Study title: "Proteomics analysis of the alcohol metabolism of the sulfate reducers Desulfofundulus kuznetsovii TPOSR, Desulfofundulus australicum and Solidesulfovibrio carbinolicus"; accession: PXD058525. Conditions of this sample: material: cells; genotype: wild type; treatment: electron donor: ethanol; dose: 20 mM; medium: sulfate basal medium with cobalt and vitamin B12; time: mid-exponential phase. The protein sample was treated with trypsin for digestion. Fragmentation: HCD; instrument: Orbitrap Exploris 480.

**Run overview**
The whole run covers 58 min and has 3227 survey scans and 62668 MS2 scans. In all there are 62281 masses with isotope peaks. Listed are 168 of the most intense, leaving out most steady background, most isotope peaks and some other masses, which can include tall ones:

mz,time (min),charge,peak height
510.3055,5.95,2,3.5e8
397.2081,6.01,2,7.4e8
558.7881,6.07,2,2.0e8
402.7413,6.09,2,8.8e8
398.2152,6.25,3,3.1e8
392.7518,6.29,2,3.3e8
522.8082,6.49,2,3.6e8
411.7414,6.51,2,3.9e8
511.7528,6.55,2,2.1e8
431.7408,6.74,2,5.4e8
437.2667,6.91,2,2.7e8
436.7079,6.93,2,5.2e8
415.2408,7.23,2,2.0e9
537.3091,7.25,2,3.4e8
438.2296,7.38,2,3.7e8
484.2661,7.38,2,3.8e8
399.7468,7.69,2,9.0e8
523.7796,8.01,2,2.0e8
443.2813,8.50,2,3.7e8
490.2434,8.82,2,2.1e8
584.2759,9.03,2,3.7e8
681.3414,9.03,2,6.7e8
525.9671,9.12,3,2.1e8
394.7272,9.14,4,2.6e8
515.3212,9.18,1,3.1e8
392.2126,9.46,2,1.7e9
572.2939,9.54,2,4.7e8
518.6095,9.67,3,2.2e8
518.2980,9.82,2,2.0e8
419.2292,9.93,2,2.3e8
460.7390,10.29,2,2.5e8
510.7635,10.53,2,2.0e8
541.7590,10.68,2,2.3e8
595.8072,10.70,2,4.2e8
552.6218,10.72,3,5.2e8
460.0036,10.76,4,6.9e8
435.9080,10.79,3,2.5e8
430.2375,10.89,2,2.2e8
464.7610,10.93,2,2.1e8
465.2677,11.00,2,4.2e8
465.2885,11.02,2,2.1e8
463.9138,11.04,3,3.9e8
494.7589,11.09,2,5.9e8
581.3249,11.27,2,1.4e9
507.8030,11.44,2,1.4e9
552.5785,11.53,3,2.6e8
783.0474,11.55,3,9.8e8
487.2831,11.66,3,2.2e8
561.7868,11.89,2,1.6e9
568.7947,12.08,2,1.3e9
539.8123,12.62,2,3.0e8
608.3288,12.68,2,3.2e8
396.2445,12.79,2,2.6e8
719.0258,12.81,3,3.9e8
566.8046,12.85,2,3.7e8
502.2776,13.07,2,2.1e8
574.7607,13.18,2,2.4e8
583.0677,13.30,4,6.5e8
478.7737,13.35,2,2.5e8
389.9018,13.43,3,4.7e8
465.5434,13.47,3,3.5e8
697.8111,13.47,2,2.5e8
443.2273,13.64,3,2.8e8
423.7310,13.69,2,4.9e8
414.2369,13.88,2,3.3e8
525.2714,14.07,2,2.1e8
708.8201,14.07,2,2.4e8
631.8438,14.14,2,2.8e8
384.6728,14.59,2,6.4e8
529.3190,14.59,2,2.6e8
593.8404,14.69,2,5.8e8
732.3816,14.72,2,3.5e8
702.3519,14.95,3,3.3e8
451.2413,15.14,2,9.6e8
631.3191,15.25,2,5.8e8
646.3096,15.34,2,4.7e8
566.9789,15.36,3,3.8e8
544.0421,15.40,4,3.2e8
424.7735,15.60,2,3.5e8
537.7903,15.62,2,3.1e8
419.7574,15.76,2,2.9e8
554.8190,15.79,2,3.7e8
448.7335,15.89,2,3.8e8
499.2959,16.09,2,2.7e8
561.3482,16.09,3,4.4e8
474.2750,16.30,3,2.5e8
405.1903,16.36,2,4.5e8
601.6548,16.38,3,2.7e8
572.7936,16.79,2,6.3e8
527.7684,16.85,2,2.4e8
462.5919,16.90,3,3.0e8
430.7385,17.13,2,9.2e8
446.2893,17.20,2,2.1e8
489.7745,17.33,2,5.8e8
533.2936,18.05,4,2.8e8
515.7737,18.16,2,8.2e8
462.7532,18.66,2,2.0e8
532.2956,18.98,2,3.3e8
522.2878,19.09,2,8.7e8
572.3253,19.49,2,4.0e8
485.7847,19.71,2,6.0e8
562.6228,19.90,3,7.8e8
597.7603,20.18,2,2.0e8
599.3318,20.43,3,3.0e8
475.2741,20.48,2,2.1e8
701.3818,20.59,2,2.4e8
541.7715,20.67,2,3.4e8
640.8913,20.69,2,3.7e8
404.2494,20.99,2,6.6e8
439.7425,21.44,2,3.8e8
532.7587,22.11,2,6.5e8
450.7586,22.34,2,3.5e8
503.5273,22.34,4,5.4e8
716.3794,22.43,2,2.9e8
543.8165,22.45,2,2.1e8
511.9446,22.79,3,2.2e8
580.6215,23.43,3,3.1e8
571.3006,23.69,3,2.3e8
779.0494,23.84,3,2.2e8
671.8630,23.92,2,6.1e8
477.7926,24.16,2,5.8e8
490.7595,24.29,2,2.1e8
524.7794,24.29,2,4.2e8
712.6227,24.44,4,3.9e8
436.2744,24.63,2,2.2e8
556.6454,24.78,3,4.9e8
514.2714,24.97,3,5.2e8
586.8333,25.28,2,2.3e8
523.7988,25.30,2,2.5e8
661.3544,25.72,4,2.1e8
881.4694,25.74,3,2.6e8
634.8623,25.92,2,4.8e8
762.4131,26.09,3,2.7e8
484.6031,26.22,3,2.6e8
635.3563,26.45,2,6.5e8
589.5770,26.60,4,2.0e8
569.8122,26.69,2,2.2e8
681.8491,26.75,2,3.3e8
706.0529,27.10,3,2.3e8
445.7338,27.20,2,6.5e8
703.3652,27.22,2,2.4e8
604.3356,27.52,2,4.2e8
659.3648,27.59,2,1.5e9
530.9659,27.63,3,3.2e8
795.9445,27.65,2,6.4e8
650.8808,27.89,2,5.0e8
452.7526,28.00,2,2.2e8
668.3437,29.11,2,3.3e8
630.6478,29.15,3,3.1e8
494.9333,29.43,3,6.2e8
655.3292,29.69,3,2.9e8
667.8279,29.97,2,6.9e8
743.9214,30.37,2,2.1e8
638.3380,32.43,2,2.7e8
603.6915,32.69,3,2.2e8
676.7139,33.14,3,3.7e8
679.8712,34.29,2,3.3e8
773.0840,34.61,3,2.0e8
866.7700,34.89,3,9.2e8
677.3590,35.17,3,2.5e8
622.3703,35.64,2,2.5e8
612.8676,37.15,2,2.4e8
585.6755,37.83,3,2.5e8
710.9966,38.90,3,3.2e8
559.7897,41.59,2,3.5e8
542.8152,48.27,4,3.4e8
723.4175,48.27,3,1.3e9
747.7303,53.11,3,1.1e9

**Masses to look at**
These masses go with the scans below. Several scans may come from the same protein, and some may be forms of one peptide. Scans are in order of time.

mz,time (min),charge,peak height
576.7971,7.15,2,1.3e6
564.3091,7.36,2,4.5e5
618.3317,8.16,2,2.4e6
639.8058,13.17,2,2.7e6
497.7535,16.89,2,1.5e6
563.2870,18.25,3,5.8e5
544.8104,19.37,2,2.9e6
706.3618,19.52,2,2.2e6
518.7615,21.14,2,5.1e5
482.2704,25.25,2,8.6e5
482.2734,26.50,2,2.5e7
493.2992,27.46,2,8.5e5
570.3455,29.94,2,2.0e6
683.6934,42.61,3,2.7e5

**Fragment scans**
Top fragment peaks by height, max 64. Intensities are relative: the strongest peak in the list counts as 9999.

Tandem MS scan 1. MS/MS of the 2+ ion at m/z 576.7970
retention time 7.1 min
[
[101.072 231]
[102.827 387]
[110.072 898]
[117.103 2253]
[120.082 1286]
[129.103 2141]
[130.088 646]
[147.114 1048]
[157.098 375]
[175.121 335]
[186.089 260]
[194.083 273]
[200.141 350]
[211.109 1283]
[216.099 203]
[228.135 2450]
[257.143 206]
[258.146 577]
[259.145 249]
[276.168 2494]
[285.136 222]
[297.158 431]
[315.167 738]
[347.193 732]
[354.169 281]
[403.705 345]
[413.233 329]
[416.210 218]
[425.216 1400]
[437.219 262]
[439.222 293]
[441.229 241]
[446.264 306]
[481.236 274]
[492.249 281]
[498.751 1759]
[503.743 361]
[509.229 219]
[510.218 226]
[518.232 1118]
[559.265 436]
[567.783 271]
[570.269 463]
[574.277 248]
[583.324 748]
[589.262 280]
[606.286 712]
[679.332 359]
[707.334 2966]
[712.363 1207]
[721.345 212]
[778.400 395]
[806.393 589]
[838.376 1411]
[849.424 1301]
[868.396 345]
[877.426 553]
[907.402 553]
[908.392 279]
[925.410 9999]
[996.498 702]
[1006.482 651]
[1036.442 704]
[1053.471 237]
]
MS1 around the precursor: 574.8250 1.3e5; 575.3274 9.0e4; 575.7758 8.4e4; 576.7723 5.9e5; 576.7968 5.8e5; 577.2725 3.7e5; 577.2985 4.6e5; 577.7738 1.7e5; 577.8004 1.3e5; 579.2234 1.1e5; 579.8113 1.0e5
Sequence: GVFHEHVAEK
Reliability: 99%
Source protein: Phosphodiesterase (C3Y92_16880, A0A4P6HPW8, Solidesulfovibrio carbinolicus)
Peak assignments:
[
[101.072 231] unassigned
[102.827 387] unassigned
[110.072 898] Imm-H
[117.103 2253] unassigned
[120.082 1286] Imm-F
[129.103 2141] a2
[130.088 646] y1-NH3
[147.114 1048] y1
[157.098 375] b2
[175.121 335] unassigned
[186.089 260] unassigned
[194.083 273] unassigned
[200.141 350] unassigned
[211.109 1283] unassigned
[216.099 203] unassigned
[228.135 2450] unassigned
[257.143 206] FH-CO internal
[258.146 577] y2-H2O
[259.145 249] unassigned
[276.168 2494] a3
[285.136 222] FH internal
[297.158 431] unassigned
[315.167 738] unassigned
[347.193 732] y3
[354.169 281] b6(2+)
[403.705 345] b7(2+)
[413.233 329] a4
[416.210 218] y7-H2O(2+)
[425.216 1400] y7(2+)
[437.219 262] EHVA internal
[439.222 293] b8(2+)
[441.229 241] b4
[446.264 306] y4
[481.236 274] unassigned
[492.249 281] unassigned
[498.751 1759] y8(2+)
[503.743 361] b9(2+)
[509.229 219] unassigned
[510.218 226] unassigned
[518.232 1118] unassigned
[559.265 436] unassigned
[567.783 271] parent-H2O(2+)
[570.269 463] b5
[574.277 248] unassigned
[583.324 748] y5
[589.262 280] unassigned
[606.286 712] unassigned
[679.332 359] a6
[707.334 2966] b6
[712.363 1207] y6
[721.345 212] unassigned
[778.400 395] a7
[806.393 589] b7
[838.376 1411] unassigned
[849.424 1301] y7
[868.396 345] unassigned
[877.426 553] b8
[907.402 553] unassigned
[908.392 279] unassigned
[925.410 9999] unassigned
[996.498 702] y8
[1006.482 651] b9
[1036.442 704] unassigned
[1053.471 237] unassigned
]
Probable second peptide in the scan: VQSMTNTDTR (2+), giving y1 175.12, b2 228.14, b3 315.17, y5 606.29, y7 838.38, y8 925.41, y9 1053.47

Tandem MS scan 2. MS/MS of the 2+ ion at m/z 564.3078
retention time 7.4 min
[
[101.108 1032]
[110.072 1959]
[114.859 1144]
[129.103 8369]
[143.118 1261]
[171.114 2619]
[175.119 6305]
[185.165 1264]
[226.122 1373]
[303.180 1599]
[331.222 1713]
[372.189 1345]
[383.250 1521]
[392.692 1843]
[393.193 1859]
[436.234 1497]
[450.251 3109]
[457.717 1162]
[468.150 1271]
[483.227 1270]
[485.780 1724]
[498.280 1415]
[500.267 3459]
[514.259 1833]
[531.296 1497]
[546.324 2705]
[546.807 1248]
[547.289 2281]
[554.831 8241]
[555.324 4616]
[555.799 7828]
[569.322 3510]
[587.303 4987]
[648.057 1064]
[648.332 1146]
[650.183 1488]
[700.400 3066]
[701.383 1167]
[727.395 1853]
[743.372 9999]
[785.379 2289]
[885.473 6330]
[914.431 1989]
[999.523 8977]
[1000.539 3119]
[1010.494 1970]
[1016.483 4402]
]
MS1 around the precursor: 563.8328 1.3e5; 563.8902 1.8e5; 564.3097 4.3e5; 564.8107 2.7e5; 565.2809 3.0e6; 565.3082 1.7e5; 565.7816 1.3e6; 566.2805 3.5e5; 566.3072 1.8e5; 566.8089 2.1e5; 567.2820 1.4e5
Sequence: KNGQLHFQR
Reliability: 90%
Source protein: Twitching motility protein PilT (C3Y92_07015, A0A4P6HKH2, Solidesulfovibrio carbinolicus)
Peak assignments:
[
[101.108 1032] a1
[110.072 1959] Imm-H
[114.859 1144] unassigned
[129.103 8369] unassigned
[143.118 1261] unassigned
[171.114 2619] unassigned
[175.119 6305] y1
[185.165 1264] unassigned
[226.122 1373] b2-NH3
[303.180 1599] y2
[331.222 1713] unassigned
[372.189 1345] unassigned
[383.250 1521] unassigned
[392.692 1843] unassigned
[393.193 1859] unassigned
[436.234 1497] GQLH internal
[450.251 3109] y3
[457.717 1162] unassigned
[468.150 1271] unassigned
[483.227 1270] unassigned
[485.780 1724] unassigned
[498.280 1415] unassigned
[500.267 3459] y8(2+)
[514.259 1833] unassigned
[531.296 1497] unassigned
[546.324 2705] unassigned
[546.807 1248] unassigned
[547.289 2281] unassigned
[554.831 8241] unassigned
[555.324 4616] unassigned
[555.799 7828] parent-NH3(2+)
[569.322 3510] unassigned
[587.303 4987] y4
[648.057 1064] unassigned
[648.332 1146] unassigned
[650.183 1488] unassigned
[700.400 3066] y5
[701.383 1167] unassigned
[727.395 1853] unassigned
[743.372 9999] unassigned
[785.379 2289] unassigned
[885.473 6330] y7
[914.431 1989] unassigned
[999.523 8977] y8
[1000.539 3119] unassigned
[1010.494 1970] unassigned
[1016.483 4402] unassigned
]

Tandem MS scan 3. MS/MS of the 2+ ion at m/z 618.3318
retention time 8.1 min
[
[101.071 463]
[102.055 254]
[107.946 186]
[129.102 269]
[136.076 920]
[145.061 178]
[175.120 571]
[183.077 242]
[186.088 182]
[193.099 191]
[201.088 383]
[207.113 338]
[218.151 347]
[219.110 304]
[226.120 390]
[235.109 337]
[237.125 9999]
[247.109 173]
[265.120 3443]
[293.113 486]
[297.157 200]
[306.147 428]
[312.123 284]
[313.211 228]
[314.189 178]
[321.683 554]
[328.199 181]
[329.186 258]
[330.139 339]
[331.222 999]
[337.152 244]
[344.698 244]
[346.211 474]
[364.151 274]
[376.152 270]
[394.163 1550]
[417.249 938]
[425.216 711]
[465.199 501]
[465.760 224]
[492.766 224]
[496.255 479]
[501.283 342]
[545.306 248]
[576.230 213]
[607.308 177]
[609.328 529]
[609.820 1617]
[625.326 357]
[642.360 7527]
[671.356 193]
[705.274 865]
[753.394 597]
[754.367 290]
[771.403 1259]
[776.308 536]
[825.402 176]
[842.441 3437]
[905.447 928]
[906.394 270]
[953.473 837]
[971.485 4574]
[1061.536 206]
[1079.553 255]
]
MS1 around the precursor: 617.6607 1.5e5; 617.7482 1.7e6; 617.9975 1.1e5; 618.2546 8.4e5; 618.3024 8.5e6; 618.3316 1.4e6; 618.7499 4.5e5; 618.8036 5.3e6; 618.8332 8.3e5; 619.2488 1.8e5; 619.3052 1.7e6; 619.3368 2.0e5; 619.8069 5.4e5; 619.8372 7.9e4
Sequence: none found
Several fragments fit a peptide of similar m/z: TYEAEPQAQAK (2+), giving y2 218.15, b2 265.12, y3 346.21, b3 394.16, b4 465.20, y5 545.31, y6 642.36, y7 771.40, y8 842.44, y9 971.49

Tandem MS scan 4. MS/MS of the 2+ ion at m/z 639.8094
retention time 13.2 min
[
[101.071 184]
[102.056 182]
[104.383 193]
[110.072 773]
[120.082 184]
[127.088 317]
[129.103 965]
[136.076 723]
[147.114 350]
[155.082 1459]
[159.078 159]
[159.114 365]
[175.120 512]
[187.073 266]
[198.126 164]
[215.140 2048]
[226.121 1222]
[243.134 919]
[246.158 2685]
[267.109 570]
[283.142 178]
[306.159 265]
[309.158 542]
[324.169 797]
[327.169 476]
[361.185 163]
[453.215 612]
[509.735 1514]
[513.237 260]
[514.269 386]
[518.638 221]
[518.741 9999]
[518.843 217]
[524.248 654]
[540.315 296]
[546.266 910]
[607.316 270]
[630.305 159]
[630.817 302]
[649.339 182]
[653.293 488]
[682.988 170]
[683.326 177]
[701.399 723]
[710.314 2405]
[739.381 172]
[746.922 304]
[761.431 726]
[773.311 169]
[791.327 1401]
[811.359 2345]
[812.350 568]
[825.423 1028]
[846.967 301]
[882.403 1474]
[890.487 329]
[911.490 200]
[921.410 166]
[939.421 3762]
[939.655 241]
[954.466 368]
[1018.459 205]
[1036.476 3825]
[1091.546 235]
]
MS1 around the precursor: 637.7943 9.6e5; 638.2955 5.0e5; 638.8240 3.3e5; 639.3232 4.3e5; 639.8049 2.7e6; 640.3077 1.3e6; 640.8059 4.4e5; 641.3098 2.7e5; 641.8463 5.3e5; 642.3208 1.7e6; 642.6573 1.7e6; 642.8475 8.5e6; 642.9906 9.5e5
Sequence: LEPGATGEYDAR
Reliability: 90%
Source protein: Phosphodiesterase (C3Y92_16880, A0A4P6HPW8, Solidesulfovibrio carbinolicus)
Peak assignments:
[
[101.071 184] unassigned
[102.056 182] Imm-E
[104.383 193] unassigned
[110.072 773] unassigned
[120.082 184] unassigned
[127.088 317] PG-CO internal
[129.103 965] unassigned
[136.076 723] Imm-Y
[147.114 350] unassigned
[155.082 1459] PG internal
[159.078 159] TG internal
[159.114 365] unassigned
[175.120 512] y1
[187.073 266] GE internal
[198.126 164] unassigned
[215.140 2048] a2
[226.121 1222] PGA internal
[243.134 919] b2
[246.158 2685] y2
[267.109 570] unassigned
[283.142 178] unassigned
[306.159 265] unassigned
[309.158 542] unassigned
[324.169 797] unassigned
[327.169 476] PGAT internal
[361.185 163] y3
[453.215 612] unassigned
[509.735 1514] y10-H2O(2+)
[513.237 260] PGATGE internal
[514.269 386] unassigned
[518.638 221] unassigned
[518.741 9999] y10(2+)
[518.843 217] unassigned
[524.248 654] y4
[540.315 296] unassigned
[546.266 910] unassigned
[607.316 270] unassigned
[630.305 159] unassigned
[630.817 302] unassigned
[649.339 182] unassigned
[653.293 488] y5
[682.988 170] unassigned
[683.326 177] unassigned
[701.399 723] unassigned
[710.314 2405] y6
[739.381 172] unassigned
[746.922 304] unassigned
[761.431 726] unassigned
[773.311 169] unassigned
[791.327 1401] unassigned
[811.359 2345] y7
[812.350 568] unassigned
[825.423 1028] unassigned
[846.967 301] unassigned
[882.403 1474] y8
[890.487 329] unassigned
[911.490 200] unassigned
[921.410 166] y9-H2O
[939.421 3762] y9
[939.655 241] unassigned
[954.466 368] unassigned
[1018.459 205] y10-H2O
[1036.476 3825] y10
[1091.546 235] unassigned
]
Probable second peptide in the scan: SVHEPM[+15.9949]YTGLK (2+), giving y1 147.11, b3 324.17, b4 453.22, y7 825.42, y8 954.47

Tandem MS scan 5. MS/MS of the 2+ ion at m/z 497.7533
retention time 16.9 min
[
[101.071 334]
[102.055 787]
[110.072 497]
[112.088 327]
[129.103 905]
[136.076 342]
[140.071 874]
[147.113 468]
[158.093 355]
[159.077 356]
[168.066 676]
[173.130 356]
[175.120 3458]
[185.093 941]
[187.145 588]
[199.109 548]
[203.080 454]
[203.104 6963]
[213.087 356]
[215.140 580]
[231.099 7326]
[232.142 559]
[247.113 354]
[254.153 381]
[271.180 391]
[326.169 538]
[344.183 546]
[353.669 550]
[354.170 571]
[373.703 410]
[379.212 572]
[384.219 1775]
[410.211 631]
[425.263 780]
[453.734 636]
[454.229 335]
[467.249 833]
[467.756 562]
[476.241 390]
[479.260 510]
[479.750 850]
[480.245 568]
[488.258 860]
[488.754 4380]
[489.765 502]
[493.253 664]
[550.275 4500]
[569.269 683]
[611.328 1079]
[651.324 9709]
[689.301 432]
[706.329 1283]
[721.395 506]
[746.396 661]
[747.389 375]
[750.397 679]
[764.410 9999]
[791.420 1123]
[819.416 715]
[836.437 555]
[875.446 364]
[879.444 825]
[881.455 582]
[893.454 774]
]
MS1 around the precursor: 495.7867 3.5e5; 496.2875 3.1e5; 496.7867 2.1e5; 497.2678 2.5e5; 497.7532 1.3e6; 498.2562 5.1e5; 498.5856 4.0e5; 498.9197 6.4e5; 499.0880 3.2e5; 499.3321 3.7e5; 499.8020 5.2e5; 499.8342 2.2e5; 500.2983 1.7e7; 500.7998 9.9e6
Sequence: TELTGNFGR
Reliability: 99%
Source protein: Phosphodiesterase (C3Y92_16880, A0A4P6HPW8, Solidesulfovibrio carbinolicus)
Peak assignments:
[
[101.071 334] unassigned
[102.055 787] Imm-E
[110.072 497] unassigned
[112.088 327] Imm-R-NH3
[129.103 905] unassigned
[136.076 342] unassigned
[140.071 874] unassigned
[147.113 468] unassigned
[158.093 355] y1-NH3
[159.077 356] TG internal
[168.066 676] unassigned
[173.130 356] unassigned
[175.120 3458] y1
[185.093 941] unassigned
[187.145 588] LT-CO internal
[199.109 548] unassigned
[203.080 454] unassigned
[203.104 6963] a2
[213.087 356] b2-H2O
[215.140 580] LT internal
[231.099 7326] b2
[232.142 559] y2
[247.113 354] unassigned
[254.153 381] unassigned
[271.180 391] unassigned
[326.169 538] y6(2+)
[344.183 546] b3
[353.669 550] unassigned
[354.170 571] unassigned
[373.703 410] y7-H2O(2+)
[379.212 572] y3
[384.219 1775] unassigned
[410.211 631] unassigned
[425.263 780] unassigned
[453.734 636] unassigned
[454.229 335] unassigned
[467.249 833] unassigned
[467.756 562] unassigned
[476.241 390] unassigned
[479.260 510] unassigned
[479.750 850] unassigned
[480.245 568] unassigned
[488.258 860] unassigned
[488.754 4380] unassigned
[489.765 502] unassigned
[493.253 664] y4
[550.275 4500] y5
[569.269 683] unassigned
[611.328 1079] unassigned
[651.324 9709] y6
[689.301 432] unassigned
[706.329 1283] unassigned
[721.395 506] unassigned
[746.396 661] y7-H2O
[747.389 375] y7-NH3
[750.397 679] unassigned
[764.410 9999] y7
[791.420 1123] unassigned
[819.416 715] unassigned
[836.437 555] unassigned
[875.446 364] y8-H2O
[879.444 825] unassigned
[881.455 582] unassigned
[893.454 774] y8
]

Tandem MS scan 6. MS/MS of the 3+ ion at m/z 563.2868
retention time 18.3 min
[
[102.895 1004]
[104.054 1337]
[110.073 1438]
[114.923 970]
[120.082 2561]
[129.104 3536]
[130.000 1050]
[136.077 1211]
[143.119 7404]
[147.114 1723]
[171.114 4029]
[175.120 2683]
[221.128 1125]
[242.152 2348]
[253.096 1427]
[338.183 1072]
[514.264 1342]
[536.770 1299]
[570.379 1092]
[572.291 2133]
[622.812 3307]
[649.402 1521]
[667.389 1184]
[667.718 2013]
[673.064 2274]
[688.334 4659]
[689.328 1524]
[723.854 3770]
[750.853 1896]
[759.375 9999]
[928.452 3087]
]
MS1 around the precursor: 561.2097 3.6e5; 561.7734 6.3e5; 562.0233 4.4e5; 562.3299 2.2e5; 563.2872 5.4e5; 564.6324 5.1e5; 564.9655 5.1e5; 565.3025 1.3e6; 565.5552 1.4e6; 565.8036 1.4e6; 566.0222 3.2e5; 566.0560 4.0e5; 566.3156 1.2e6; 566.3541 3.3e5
Sequence: AVAAMTAGGHLDDRFR
Reliability: 90%
Source protein: Glutamate dehydrogenase (C3Y92_09765, A0A4P6HLM4, Solidesulfovibrio carbinolicus)
Peak assignments:
[
[102.895 1004] unassigned
[104.054 1337] Imm-M
[110.073 1438] Imm-H
[114.923 970] unassigned
[120.082 2561] Imm-F
[129.104 3536] unassigned
[130.000 1050] unassigned
[136.077 1211] unassigned
[143.119 7404] a2
[147.114 1723] unassigned
[171.114 4029] b2
[175.120 2683] y1
[221.128 1125] unassigned
[242.152 2348] b3
[253.096 1427] unassigned
[338.183 1072] unassigned
[514.264 1342] unassigned
[536.770 1299] y9(2+)
[570.379 1092] unassigned
[572.291 2133] y10(2+)
[622.812 3307] y11(2+)
[649.402 1521] unassigned
[667.389 1184] unassigned
[667.718 2013] unassigned
[673.064 2274] unassigned
[688.334 4659] y12(2+)
[689.328 1524] unassigned
[723.854 3770] y13(2+)
[750.853 1896] y14-NH3(2+)
[759.375 9999] y14(2+)
[928.452 3087] unassigned
]

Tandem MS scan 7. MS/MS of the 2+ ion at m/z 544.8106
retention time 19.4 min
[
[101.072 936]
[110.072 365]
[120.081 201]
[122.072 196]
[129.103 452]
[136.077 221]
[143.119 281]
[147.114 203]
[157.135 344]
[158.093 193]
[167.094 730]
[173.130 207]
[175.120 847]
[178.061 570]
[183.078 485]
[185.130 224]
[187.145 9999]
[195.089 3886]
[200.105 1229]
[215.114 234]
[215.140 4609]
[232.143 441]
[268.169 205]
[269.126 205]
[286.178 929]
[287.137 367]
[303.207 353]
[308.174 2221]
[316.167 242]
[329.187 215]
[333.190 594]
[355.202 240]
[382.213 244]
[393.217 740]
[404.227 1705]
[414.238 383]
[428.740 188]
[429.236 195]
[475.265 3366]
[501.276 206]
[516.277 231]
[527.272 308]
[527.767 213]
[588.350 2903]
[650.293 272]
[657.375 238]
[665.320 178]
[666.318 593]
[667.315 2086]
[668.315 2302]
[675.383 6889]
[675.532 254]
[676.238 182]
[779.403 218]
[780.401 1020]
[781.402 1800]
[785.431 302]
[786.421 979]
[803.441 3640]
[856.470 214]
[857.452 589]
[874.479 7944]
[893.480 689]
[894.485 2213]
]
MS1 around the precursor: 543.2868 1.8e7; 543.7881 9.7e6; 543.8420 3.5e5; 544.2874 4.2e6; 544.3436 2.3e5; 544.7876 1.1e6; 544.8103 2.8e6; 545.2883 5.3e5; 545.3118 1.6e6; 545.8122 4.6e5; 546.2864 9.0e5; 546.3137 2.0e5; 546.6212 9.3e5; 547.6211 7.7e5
Sequence: TLAQSLAATGR
Reliability: 99%
Source protein: Phosphodiesterase (C3Y92_16880, A0A4P6HPW8, Solidesulfovibrio carbinolicus)
Peak assignments:
[
[101.072 936] Imm-Q
[110.072 365] unassigned
[120.081 201] unassigned
[122.072 196] unassigned
[129.103 452] unassigned
[136.077 221] unassigned
[143.119 281] unassigned
[147.114 203] unassigned
[157.135 344] LA-CO internal
[158.093 193] y1-NH3
[167.094 730] unassigned
[173.130 207] unassigned
[175.120 847] y1
[178.061 570] unassigned
[183.078 485] unassigned
[185.130 224] LA internal
[187.145 9999] a2
[195.089 3886] unassigned
[200.105 1229] AQ internal
[215.114 234] y2-NH3
[215.140 4609] b2
[232.143 441] y2
[268.169 205] b3-H2O
[269.126 205] AQS-H2O internal
[286.178 929] b3
[287.137 367] AQS internal
[303.207 353] unassigned
[308.174 2221] unassigned
[316.167 242] y3-NH3
[329.187 215] y7-H2O(2+)
[333.190 594] y3
[355.202 240] unassigned
[382.213 244] unassigned
[393.217 740] y8-H2O(2+)
[404.227 1705] y4
[414.238 383] b4
[428.740 188] y9-H2O(2+)
[429.236 195] unassigned
[475.265 3366] y5
[501.276 206] unassigned
[516.277 231] unassigned
[527.272 308] unassigned
[527.767 213] unassigned
[588.350 2903] y6
[650.293 272] unassigned
[657.375 238] y7-H2O
[665.320 178] unassigned
[666.318 593] unassigned
[667.315 2086] unassigned
[668.315 2302] unassigned
[675.383 6889] y7
[675.532 254] unassigned
[676.238 182] unassigned
[779.403 218] unassigned
[780.401 1020] unassigned
[781.402 1800] unassigned
[785.431 302] y8-H2O
[786.421 979] y8-NH3
[803.441 3640] y8
[856.470 214] y9-H2O
[857.452 589] y9-NH3
[874.479 7944] y9
[893.480 689] unassigned
[894.485 2213] unassigned
]

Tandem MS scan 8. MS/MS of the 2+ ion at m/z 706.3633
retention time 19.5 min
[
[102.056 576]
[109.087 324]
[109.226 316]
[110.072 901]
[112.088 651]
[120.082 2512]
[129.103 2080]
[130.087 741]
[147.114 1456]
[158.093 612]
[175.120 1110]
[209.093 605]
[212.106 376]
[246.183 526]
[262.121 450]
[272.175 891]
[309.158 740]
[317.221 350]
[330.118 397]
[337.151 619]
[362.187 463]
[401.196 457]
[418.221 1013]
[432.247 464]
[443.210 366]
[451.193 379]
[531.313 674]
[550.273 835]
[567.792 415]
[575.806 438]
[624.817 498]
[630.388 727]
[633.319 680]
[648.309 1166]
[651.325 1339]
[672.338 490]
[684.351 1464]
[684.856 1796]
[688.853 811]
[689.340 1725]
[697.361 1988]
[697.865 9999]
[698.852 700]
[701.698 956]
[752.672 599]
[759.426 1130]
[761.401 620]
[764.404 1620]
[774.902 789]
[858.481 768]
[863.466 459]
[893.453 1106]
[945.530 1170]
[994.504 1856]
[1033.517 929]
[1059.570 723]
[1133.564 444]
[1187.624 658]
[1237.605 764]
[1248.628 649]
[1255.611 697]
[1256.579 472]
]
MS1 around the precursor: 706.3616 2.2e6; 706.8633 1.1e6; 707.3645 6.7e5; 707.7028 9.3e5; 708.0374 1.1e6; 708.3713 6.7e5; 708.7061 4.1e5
Relative to scan 5, this peptide measures about 417.22 Da heavier. The peaks in common include that scan's y1, y5, y6, y7 and y8. Moved by the same mass: that scan's b2 to 648.31 (b5 here), b3 to 761.40 (b6 here).
Sequence: FNRTELTGNFGR
Reliability: 99%
Source protein: Phosphodiesterase (C3Y92_16880, A0A4P6HPW8, Solidesulfovibrio carbinolicus)
Peak assignments:
[
[102.056 576] Imm-E
[109.087 324] unassigned
[109.226 316] unassigned
[110.072 901] unassigned
[112.088 651] Imm-R-NH3
[120.082 2512] Imm-F
[129.103 2080] unassigned
[130.087 741] unassigned
[147.114 1456] unassigned
[158.093 612] y1-NH3
[175.120 1110] y1
[209.093 605] unassigned
[212.106 376] unassigned
[246.183 526] unassigned
[262.121 450] b2
[272.175 891] unassigned
[309.158 740] unassigned
[317.221 350] unassigned
[330.118 397] unassigned
[337.151 619] unassigned
[362.187 463] y3-NH3
[401.196 457] b3-NH3
[418.221 1013] b3
[432.247 464] unassigned
[443.210 366] unassigned
[451.193 379] unassigned
[531.313 674] unassigned
[550.273 835] y5
[567.792 415] unassigned
[575.806 438] y10(2+)
[624.817 498] unassigned
[630.388 727] unassigned
[633.319 680] y6-H2O
[648.309 1166] b5
[651.325 1339] y6
[672.338 490] unassigned
[684.351 1464] unassigned
[684.856 1796] unassigned
[688.853 811] unassigned
[689.340 1725] unassigned
[697.361 1988] parent-H2O(2+)
[697.865 9999] unassigned
[698.852 700] unassigned
[701.698 956] unassigned
[752.672 599] unassigned
[759.426 1130] unassigned
[761.401 620] b6
[764.404 1620] y7
[774.902 789] unassigned
[858.481 768] unassigned
[863.466 459] unassigned
[893.453 1106] y8
[945.530 1170] unassigned
[994.504 1856] y9
[1033.517 929] b9
[1059.570 723] unassigned
[1133.564 444] y10-NH3
[1187.624 658] unassigned
[1237.605 764] b11
[1248.628 649] unassigned
[1255.611 697] unassigned
[1256.579 472] unassigned
]
Probable second peptide in the scan: QPGANSVEVVDAVK (2+), giving y1 147.11, y2 246.18, y3 317.22, y4 432.25, y6 630.39, y7 759.43, y9 945.53, y10 1059.57

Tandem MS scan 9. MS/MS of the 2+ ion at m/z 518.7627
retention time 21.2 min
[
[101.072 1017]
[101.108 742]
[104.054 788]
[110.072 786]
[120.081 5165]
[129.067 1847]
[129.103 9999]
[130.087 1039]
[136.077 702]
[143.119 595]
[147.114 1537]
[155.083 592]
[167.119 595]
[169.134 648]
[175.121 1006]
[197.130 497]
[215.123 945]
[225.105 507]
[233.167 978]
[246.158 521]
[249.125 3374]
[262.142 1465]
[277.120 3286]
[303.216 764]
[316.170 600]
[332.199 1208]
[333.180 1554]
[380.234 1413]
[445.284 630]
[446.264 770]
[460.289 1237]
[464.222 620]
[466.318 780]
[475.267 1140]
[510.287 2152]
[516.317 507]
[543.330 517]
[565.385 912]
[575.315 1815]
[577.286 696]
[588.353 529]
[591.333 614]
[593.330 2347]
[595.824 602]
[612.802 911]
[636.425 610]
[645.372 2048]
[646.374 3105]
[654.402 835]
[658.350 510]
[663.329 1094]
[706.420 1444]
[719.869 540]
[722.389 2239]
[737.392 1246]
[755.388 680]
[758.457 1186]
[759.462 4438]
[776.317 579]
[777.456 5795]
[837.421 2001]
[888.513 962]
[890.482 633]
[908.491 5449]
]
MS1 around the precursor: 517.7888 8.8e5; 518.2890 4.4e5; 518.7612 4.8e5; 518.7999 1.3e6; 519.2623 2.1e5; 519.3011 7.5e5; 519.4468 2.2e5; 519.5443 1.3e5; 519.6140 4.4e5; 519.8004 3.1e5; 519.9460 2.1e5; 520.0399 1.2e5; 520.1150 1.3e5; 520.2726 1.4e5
Sequence: GAADFDTLAR
Reliability: 95%
Source protein: Phosphodiesterase (C3Y92_16880, A0A4P6HPW8, Solidesulfovibrio carbinolicus)
Peak assignments:
[
[101.072 1017] a2
[101.108 742] unassigned
[104.054 788] unassigned
[110.072 786] unassigned
[120.081 5165] Imm-F
[129.067 1847] b2
[129.103 9999] unassigned
[130.087 1039] unassigned
[136.077 702] unassigned
[143.119 595] unassigned
[147.114 1537] unassigned
[155.083 592] unassigned
[167.119 595] unassigned
[169.134 648] unassigned
[175.121 1006] y1
[197.130 497] unassigned
[215.123 945] unassigned
[225.105 507] unassigned
[233.167 978] unassigned
[246.158 521] y2
[249.125 3374] unassigned
[262.142 1465] unassigned
[277.120 3286] unassigned
[303.216 764] unassigned
[316.170 600] unassigned
[332.199 1208] unassigned
[333.180 1554] unassigned
[380.234 1413] unassigned
[445.284 630] unassigned
[446.264 770] unassigned
[460.289 1237] y4
[464.222 620] unassigned
[466.318 780] unassigned
[475.267 1140] unassigned
[510.287 2152] unassigned
[516.317 507] unassigned
[543.330 517] unassigned
[565.385 912] unassigned
[575.315 1815] y5
[577.286 696] unassigned
[588.353 529] unassigned
[591.333 614] unassigned
[593.330 2347] unassigned
[595.824 602] unassigned
[612.802 911] unassigned
[636.425 610] unassigned
[645.372 2048] unassigned
[646.374 3105] unassigned
[654.402 835] unassigned
[658.350 510] unassigned
[663.329 1094] unassigned
[706.420 1444] unassigned
[719.869 540] unassigned
[722.389 2239] y6
[737.392 1246] unassigned
[755.388 680] unassigned
[758.457 1186] unassigned
[759.462 4438] unassigned
[776.317 579] unassigned
[777.456 5795] unassigned
[837.421 2001] y7
[888.513 962] unassigned
[890.482 633] unassigned
[908.491 5449] unassigned
]
Probable second peptide in the scan: KMAIFLADK (2+), giving y1 147.11, y2 262.14, y3 333.18, y4 446.26, b5 591.33, y5 593.33, y6 706.42, y7 777.46, b8 890.48

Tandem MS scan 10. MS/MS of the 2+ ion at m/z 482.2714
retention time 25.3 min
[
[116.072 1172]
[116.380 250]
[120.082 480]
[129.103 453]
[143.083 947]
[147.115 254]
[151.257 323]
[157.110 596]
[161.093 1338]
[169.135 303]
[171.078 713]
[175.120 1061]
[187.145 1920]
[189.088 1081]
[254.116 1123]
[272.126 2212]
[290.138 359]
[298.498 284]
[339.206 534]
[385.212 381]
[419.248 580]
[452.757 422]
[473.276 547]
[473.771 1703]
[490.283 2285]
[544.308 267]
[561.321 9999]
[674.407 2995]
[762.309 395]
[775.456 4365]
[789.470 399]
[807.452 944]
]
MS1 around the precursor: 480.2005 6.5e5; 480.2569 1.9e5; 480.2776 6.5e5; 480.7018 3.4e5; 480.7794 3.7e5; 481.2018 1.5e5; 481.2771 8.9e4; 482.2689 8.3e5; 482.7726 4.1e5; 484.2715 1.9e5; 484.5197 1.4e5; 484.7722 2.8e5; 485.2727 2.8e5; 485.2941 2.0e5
Sequence: STTIAAMLR
Reliability: 50%
Could also be: STTLAAMLR - 50%
Source protein: Twitching motility protein PilT (C3Y92_07015, A0A4P6HKH2, Solidesulfovibrio carbinolicus)
Peak assignments (best match):
[
[116.072 1172] unassigned
[116.380 250] unassigned
[120.082 480] unassigned
[129.103 453] unassigned
[143.083 947] AA internal
[147.115 254] unassigned
[151.257 323] unassigned
[157.110 596] y1-H2O
[161.093 1338] a2
[169.135 303] unassigned
[171.078 713] b2-H2O
[175.120 1061] y1
[187.145 1920] unassigned
[189.088 1081] b2
[254.116 1123] unassigned
[272.126 2212] b3-H2O
[290.138 359] b3
[298.498 284] unassigned
[339.206 534] unassigned
[385.212 381] b4-H2O
[419.248 580] y3
[452.757 422] unassigned
[473.276 547] unassigned
[473.771 1703] unassigned
[490.283 2285] y4
[544.308 267] unassigned
[561.321 9999] y5
[674.407 2995] y6
[762.309 395] unassigned
[775.456 4365] y7
[789.470 399] unassigned
[807.452 944] unassigned
]

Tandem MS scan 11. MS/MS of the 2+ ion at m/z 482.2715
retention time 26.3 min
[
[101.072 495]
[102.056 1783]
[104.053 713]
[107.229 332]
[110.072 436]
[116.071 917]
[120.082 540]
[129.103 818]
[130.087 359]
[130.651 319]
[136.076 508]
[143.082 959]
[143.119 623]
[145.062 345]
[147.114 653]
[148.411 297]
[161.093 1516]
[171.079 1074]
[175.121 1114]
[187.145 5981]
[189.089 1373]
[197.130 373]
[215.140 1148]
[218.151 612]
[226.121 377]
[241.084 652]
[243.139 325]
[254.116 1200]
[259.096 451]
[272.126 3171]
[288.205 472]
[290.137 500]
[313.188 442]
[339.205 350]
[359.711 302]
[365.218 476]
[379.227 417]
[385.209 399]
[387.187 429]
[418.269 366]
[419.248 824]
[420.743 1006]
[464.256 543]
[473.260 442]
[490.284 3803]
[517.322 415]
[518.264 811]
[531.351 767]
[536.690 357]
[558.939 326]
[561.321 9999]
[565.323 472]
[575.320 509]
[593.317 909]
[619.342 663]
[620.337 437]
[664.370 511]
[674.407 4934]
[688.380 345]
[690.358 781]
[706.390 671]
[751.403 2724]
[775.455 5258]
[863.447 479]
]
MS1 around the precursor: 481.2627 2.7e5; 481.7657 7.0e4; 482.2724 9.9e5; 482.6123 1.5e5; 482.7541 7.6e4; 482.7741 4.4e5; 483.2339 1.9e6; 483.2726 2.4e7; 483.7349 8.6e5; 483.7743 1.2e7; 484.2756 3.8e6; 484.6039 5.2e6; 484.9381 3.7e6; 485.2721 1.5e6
Sequence: STTIAAMLR
Reliability: 50%
Could also be: STTLAAMLR - 50%
Source protein: Twitching motility protein PilT (C3Y92_07015, A0A4P6HKH2, Solidesulfovibrio carbinolicus)
Peak assignments (best match):
[
[101.072 495] unassigned
[102.056 1783] unassigned
[104.053 713] Imm-M
[107.229 332] unassigned
[110.072 436] unassigned
[116.071 917] unassigned
[120.082 540] unassigned
[129.103 818] unassigned
[130.087 359] unassigned
[130.651 319] unassigned
[136.076 508] unassigned
[143.082 959] AA internal
[143.119 623] unassigned
[145.062 345] unassigned
[147.114 653] unassigned
[148.411 297] unassigned
[161.093 1516] a2
[171.079 1074] b2-H2O
[175.121 1114] y1
[187.145 5981] TI-CO internal
[189.089 1373] b2
[197.130 373] TI-H2O internal
[215.140 1148] TI internal
[218.151 612] unassigned
[226.121 377] unassigned
[241.084 652] unassigned
[243.139 325] unassigned
[254.116 1200] unassigned
[259.096 451] unassigned
[272.126 3171] b3-H2O
[288.205 472] y2
[290.137 500] b3
[313.188 442] unassigned
[339.205 350] unassigned
[359.711 302] unassigned
[365.218 476] unassigned
[379.227 417] y7-H2O(2+)
[385.209 399] b4-H2O
[387.187 429] unassigned
[418.269 366] unassigned
[419.248 824] y3
[420.743 1006] unassigned
[464.256 543] unassigned
[473.260 442] unassigned
[490.284 3803] y4
[517.322 415] unassigned
[518.264 811] unassigned
[531.351 767] unassigned
[536.690 357] unassigned
[558.939 326] unassigned
[561.321 9999] y5
[565.323 472] unassigned
[575.320 509] unassigned
[593.317 909] unassigned
[619.342 663] unassigned
[620.337 437] unassigned
[664.370 511] unassigned
[674.407 4934] y6
[688.380 345] unassigned
[690.358 781] unassigned
[706.390 671] unassigned
[751.403 2724] unassigned
[775.455 5258] y7
[863.447 479] unassigned
]

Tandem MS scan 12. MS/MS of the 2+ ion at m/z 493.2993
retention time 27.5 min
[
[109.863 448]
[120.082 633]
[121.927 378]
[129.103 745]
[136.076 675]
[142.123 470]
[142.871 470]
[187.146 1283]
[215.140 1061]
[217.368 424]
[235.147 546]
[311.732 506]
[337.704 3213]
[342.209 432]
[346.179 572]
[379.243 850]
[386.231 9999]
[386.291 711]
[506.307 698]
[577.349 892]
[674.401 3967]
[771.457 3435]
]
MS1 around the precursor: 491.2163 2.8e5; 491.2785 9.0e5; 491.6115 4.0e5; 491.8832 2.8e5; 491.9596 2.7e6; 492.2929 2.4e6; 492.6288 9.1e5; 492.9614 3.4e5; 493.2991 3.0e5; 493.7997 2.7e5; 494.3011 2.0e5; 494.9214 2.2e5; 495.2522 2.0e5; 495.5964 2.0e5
Sequence: LTPPALAFR
Reliability: 99%
Source protein: Twitching motility protein PilT (C3Y92_07015, A0A4P6HKH2, Solidesulfovibrio carbinolicus)
Peak assignments:
[
[109.863 448] unassigned
[120.082 633] Imm-F
[121.927 378] unassigned
[129.103 745] unassigned
[136.076 675] unassigned
[142.123 470] unassigned
[142.871 470] unassigned
[187.146 1283] a2
[215.140 1061] b2
[217.368 424] unassigned
[235.147 546] unassigned
[311.732 506] unassigned
[337.704 3213] y6(2+)
[342.209 432] unassigned
[346.179 572] unassigned
[379.243 850] unassigned
[386.231 9999] y7(2+)
[386.291 711] unassigned
[506.307 698] y4
[577.349 892] y5
[674.401 3967] y6
[771.457 3435] y7
]

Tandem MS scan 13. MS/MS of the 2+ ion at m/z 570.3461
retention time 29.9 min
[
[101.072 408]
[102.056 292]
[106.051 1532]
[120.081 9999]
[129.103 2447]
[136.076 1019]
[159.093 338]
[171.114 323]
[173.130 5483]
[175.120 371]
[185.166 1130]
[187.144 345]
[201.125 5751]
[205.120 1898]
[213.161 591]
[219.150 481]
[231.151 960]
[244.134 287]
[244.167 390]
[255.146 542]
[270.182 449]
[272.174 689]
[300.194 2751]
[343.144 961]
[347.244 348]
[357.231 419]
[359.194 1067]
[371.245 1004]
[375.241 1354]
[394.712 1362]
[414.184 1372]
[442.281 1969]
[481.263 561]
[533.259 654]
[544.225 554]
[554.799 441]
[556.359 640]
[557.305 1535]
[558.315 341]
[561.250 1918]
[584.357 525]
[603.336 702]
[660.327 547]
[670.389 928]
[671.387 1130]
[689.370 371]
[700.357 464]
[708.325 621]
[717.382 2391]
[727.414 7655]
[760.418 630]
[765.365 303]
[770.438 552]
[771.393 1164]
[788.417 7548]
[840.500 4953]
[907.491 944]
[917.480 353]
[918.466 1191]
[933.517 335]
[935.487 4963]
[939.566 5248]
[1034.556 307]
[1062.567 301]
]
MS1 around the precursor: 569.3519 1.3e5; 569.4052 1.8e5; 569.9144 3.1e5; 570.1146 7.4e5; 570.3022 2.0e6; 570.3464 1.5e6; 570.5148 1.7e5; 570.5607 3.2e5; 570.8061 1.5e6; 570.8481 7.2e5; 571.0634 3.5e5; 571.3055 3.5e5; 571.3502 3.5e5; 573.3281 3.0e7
Sequence: TVVLGLDGLPR
Reliability: 99%
Source protein: Phosphodiesterase (C3Y92_16880, A0A4P6HPW8, Solidesulfovibrio carbinolicus)
Peak assignments:
[
[101.072 408] unassigned
[102.056 292] unassigned
[106.051 1532] unassigned
[120.081 9999] unassigned
[129.103 2447] unassigned
[136.076 1019] unassigned
[159.093 338] unassigned
[171.114 323] unassigned
[173.130 5483] a2
[175.120 371] y1
[185.166 1130] unassigned
[187.144 345] unassigned
[201.125 5751] b2
[205.120 1898] unassigned
[213.161 591] unassigned
[219.150 481] unassigned
[231.151 960] unassigned
[244.134 287] unassigned
[244.167 390] unassigned
[255.146 542] y2-NH3
[270.182 449] VLG internal
[272.174 689] y2
[300.194 2751] b3
[343.144 961] unassigned
[347.244 348] unassigned
[357.231 419] unassigned
[359.194 1067] unassigned
[371.245 1004] unassigned
[375.241 1354] unassigned
[394.712 1362] unassigned
[414.184 1372] unassigned
[442.281 1969] y4
[481.263 561] unassigned
[533.259 654] unassigned
[544.225 554] unassigned
[554.799 441] unassigned
[556.359 640] unassigned
[557.305 1535] y5
[558.315 341] unassigned
[561.250 1918] unassigned
[584.357 525] unassigned
[603.336 702] unassigned
[660.327 547] unassigned
[670.389 928] y6
[671.387 1130] unassigned
[689.370 371] unassigned
[700.357 464] unassigned
[708.325 621] unassigned
[717.382 2391] unassigned
[727.414 7655] y7
[760.418 630] unassigned
[765.365 303] unassigned
[770.438 552] unassigned
[771.393 1164] unassigned
[788.417 7548] unassigned
[840.500 4953] y8
[907.491 944] unassigned
[917.480 353] unassigned
[918.466 1191] unassigned
[933.517 335] unassigned
[935.487 4963] unassigned
[939.566 5248] y9
[1034.556 307] unassigned
[1062.567 301] unassigned
]

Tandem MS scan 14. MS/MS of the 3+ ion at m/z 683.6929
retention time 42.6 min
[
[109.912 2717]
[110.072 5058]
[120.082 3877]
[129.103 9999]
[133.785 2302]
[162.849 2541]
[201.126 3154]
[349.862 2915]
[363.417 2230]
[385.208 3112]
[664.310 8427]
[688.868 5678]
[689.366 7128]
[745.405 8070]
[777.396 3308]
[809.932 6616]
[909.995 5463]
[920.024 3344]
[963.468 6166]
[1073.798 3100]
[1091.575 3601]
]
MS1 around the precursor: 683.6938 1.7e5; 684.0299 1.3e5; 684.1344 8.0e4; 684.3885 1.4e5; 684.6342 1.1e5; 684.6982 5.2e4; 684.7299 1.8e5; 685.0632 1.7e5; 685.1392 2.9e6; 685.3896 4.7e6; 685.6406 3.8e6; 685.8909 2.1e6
Sequence: ETSLEITALKDALSEAMAR
Reliability: 90%
Source protein: Glutamate dehydrogenase (C3Y92_09765, A0A4P6HLM4, Solidesulfovibrio carbinolicus)
Peak assignments:
[
[109.912 2717] unassigned
[110.072 5058] unassigned
[120.082 3877] unassigned
[129.103 9999] unassigned
[133.785 2302] unassigned
[162.849 2541] unassigned
[201.126 3154] SL internal
[349.862 2915] unassigned
[363.417 2230] unassigned
[385.208 3112] unassigned
[664.310 8427] y6
[688.868 5678] y13(2+)
[689.366 7128] y13(2+) 13C
[745.405 8070] y14(2+)
[777.396 3308] y7
[809.932 6616] y15(2+)
[909.995 5463] y17(2+)
[920.024 3344] unassigned
[963.468 6166] y9
[1073.798 3100] unassigned
[1091.575 3601] y10
]

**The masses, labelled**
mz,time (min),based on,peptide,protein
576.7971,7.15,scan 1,GVFHEHVAEK,Phosphodiesterase (A0A4P6HPW8)
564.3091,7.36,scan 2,KNGQLHFQR,Twitching motility protein PilT (A0A4P6HKH2)
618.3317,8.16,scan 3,no label,-
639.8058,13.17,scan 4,LEPGATGEYDAR,Phosphodiesterase (A0A4P6HPW8)
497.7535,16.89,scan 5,TELTGNFGR,Phosphodiesterase (A0A4P6HPW8)
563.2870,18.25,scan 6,AVAAMTAGGHLDDRFR,Glutamate dehydrogenase (A0A4P6HLM4)
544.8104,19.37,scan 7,TLAQSLAATGR,Phosphodiesterase (A0A4P6HPW8)
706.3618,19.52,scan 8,FNRTELTGNFGR,Phosphodiesterase (A0A4P6HPW8)
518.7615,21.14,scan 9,GAADFDTLAR,Phosphodiesterase (A0A4P6HPW8)
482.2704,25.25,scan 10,STTIAAMLR (I or L uncertain),Twitching motility protein PilT (A0A4P6HKH2)
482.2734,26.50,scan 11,STTIAAMLR (I or L uncertain),Twitching motility protein PilT (A0A4P6HKH2)
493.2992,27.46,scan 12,LTPPALAFR,Twitching motility protein PilT (A0A4P6HKH2)
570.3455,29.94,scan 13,TVVLGLDGLPR,Phosphodiesterase (A0A4P6HPW8)
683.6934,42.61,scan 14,ETSLEITALKDALSEAMAR,Glutamate dehydrogenase (A0A4P6HLM4)

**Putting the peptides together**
- Scans 1, 4, 5, 7, 8, 9 and 13: 7 peptides of Phosphodiesterase (C3Y92_16880, A0A4P6HPW8, Solidesulfovibrio carbinolicus). These scans cover residues 8-29, 161-170, 280-291, 318-327 and 382-393 of its 441 residues.
- Scans 2, 10, 11 and 12: 3 peptides of Twitching motility protein PilT (C3Y92_07015, A0A4P6HKH2, Solidesulfovibrio carbinolicus). These scans cover residues 31-39, 137-145 and 331-339 of its 410 residues.
- Scans 6 and 14: 2 peptides of Glutamate dehydrogenase (C3Y92_09765, A0A4P6HLM4, Solidesulfovibrio carbinolicus). These scans cover residues 136-151 and 847-865 of its 1001 residues.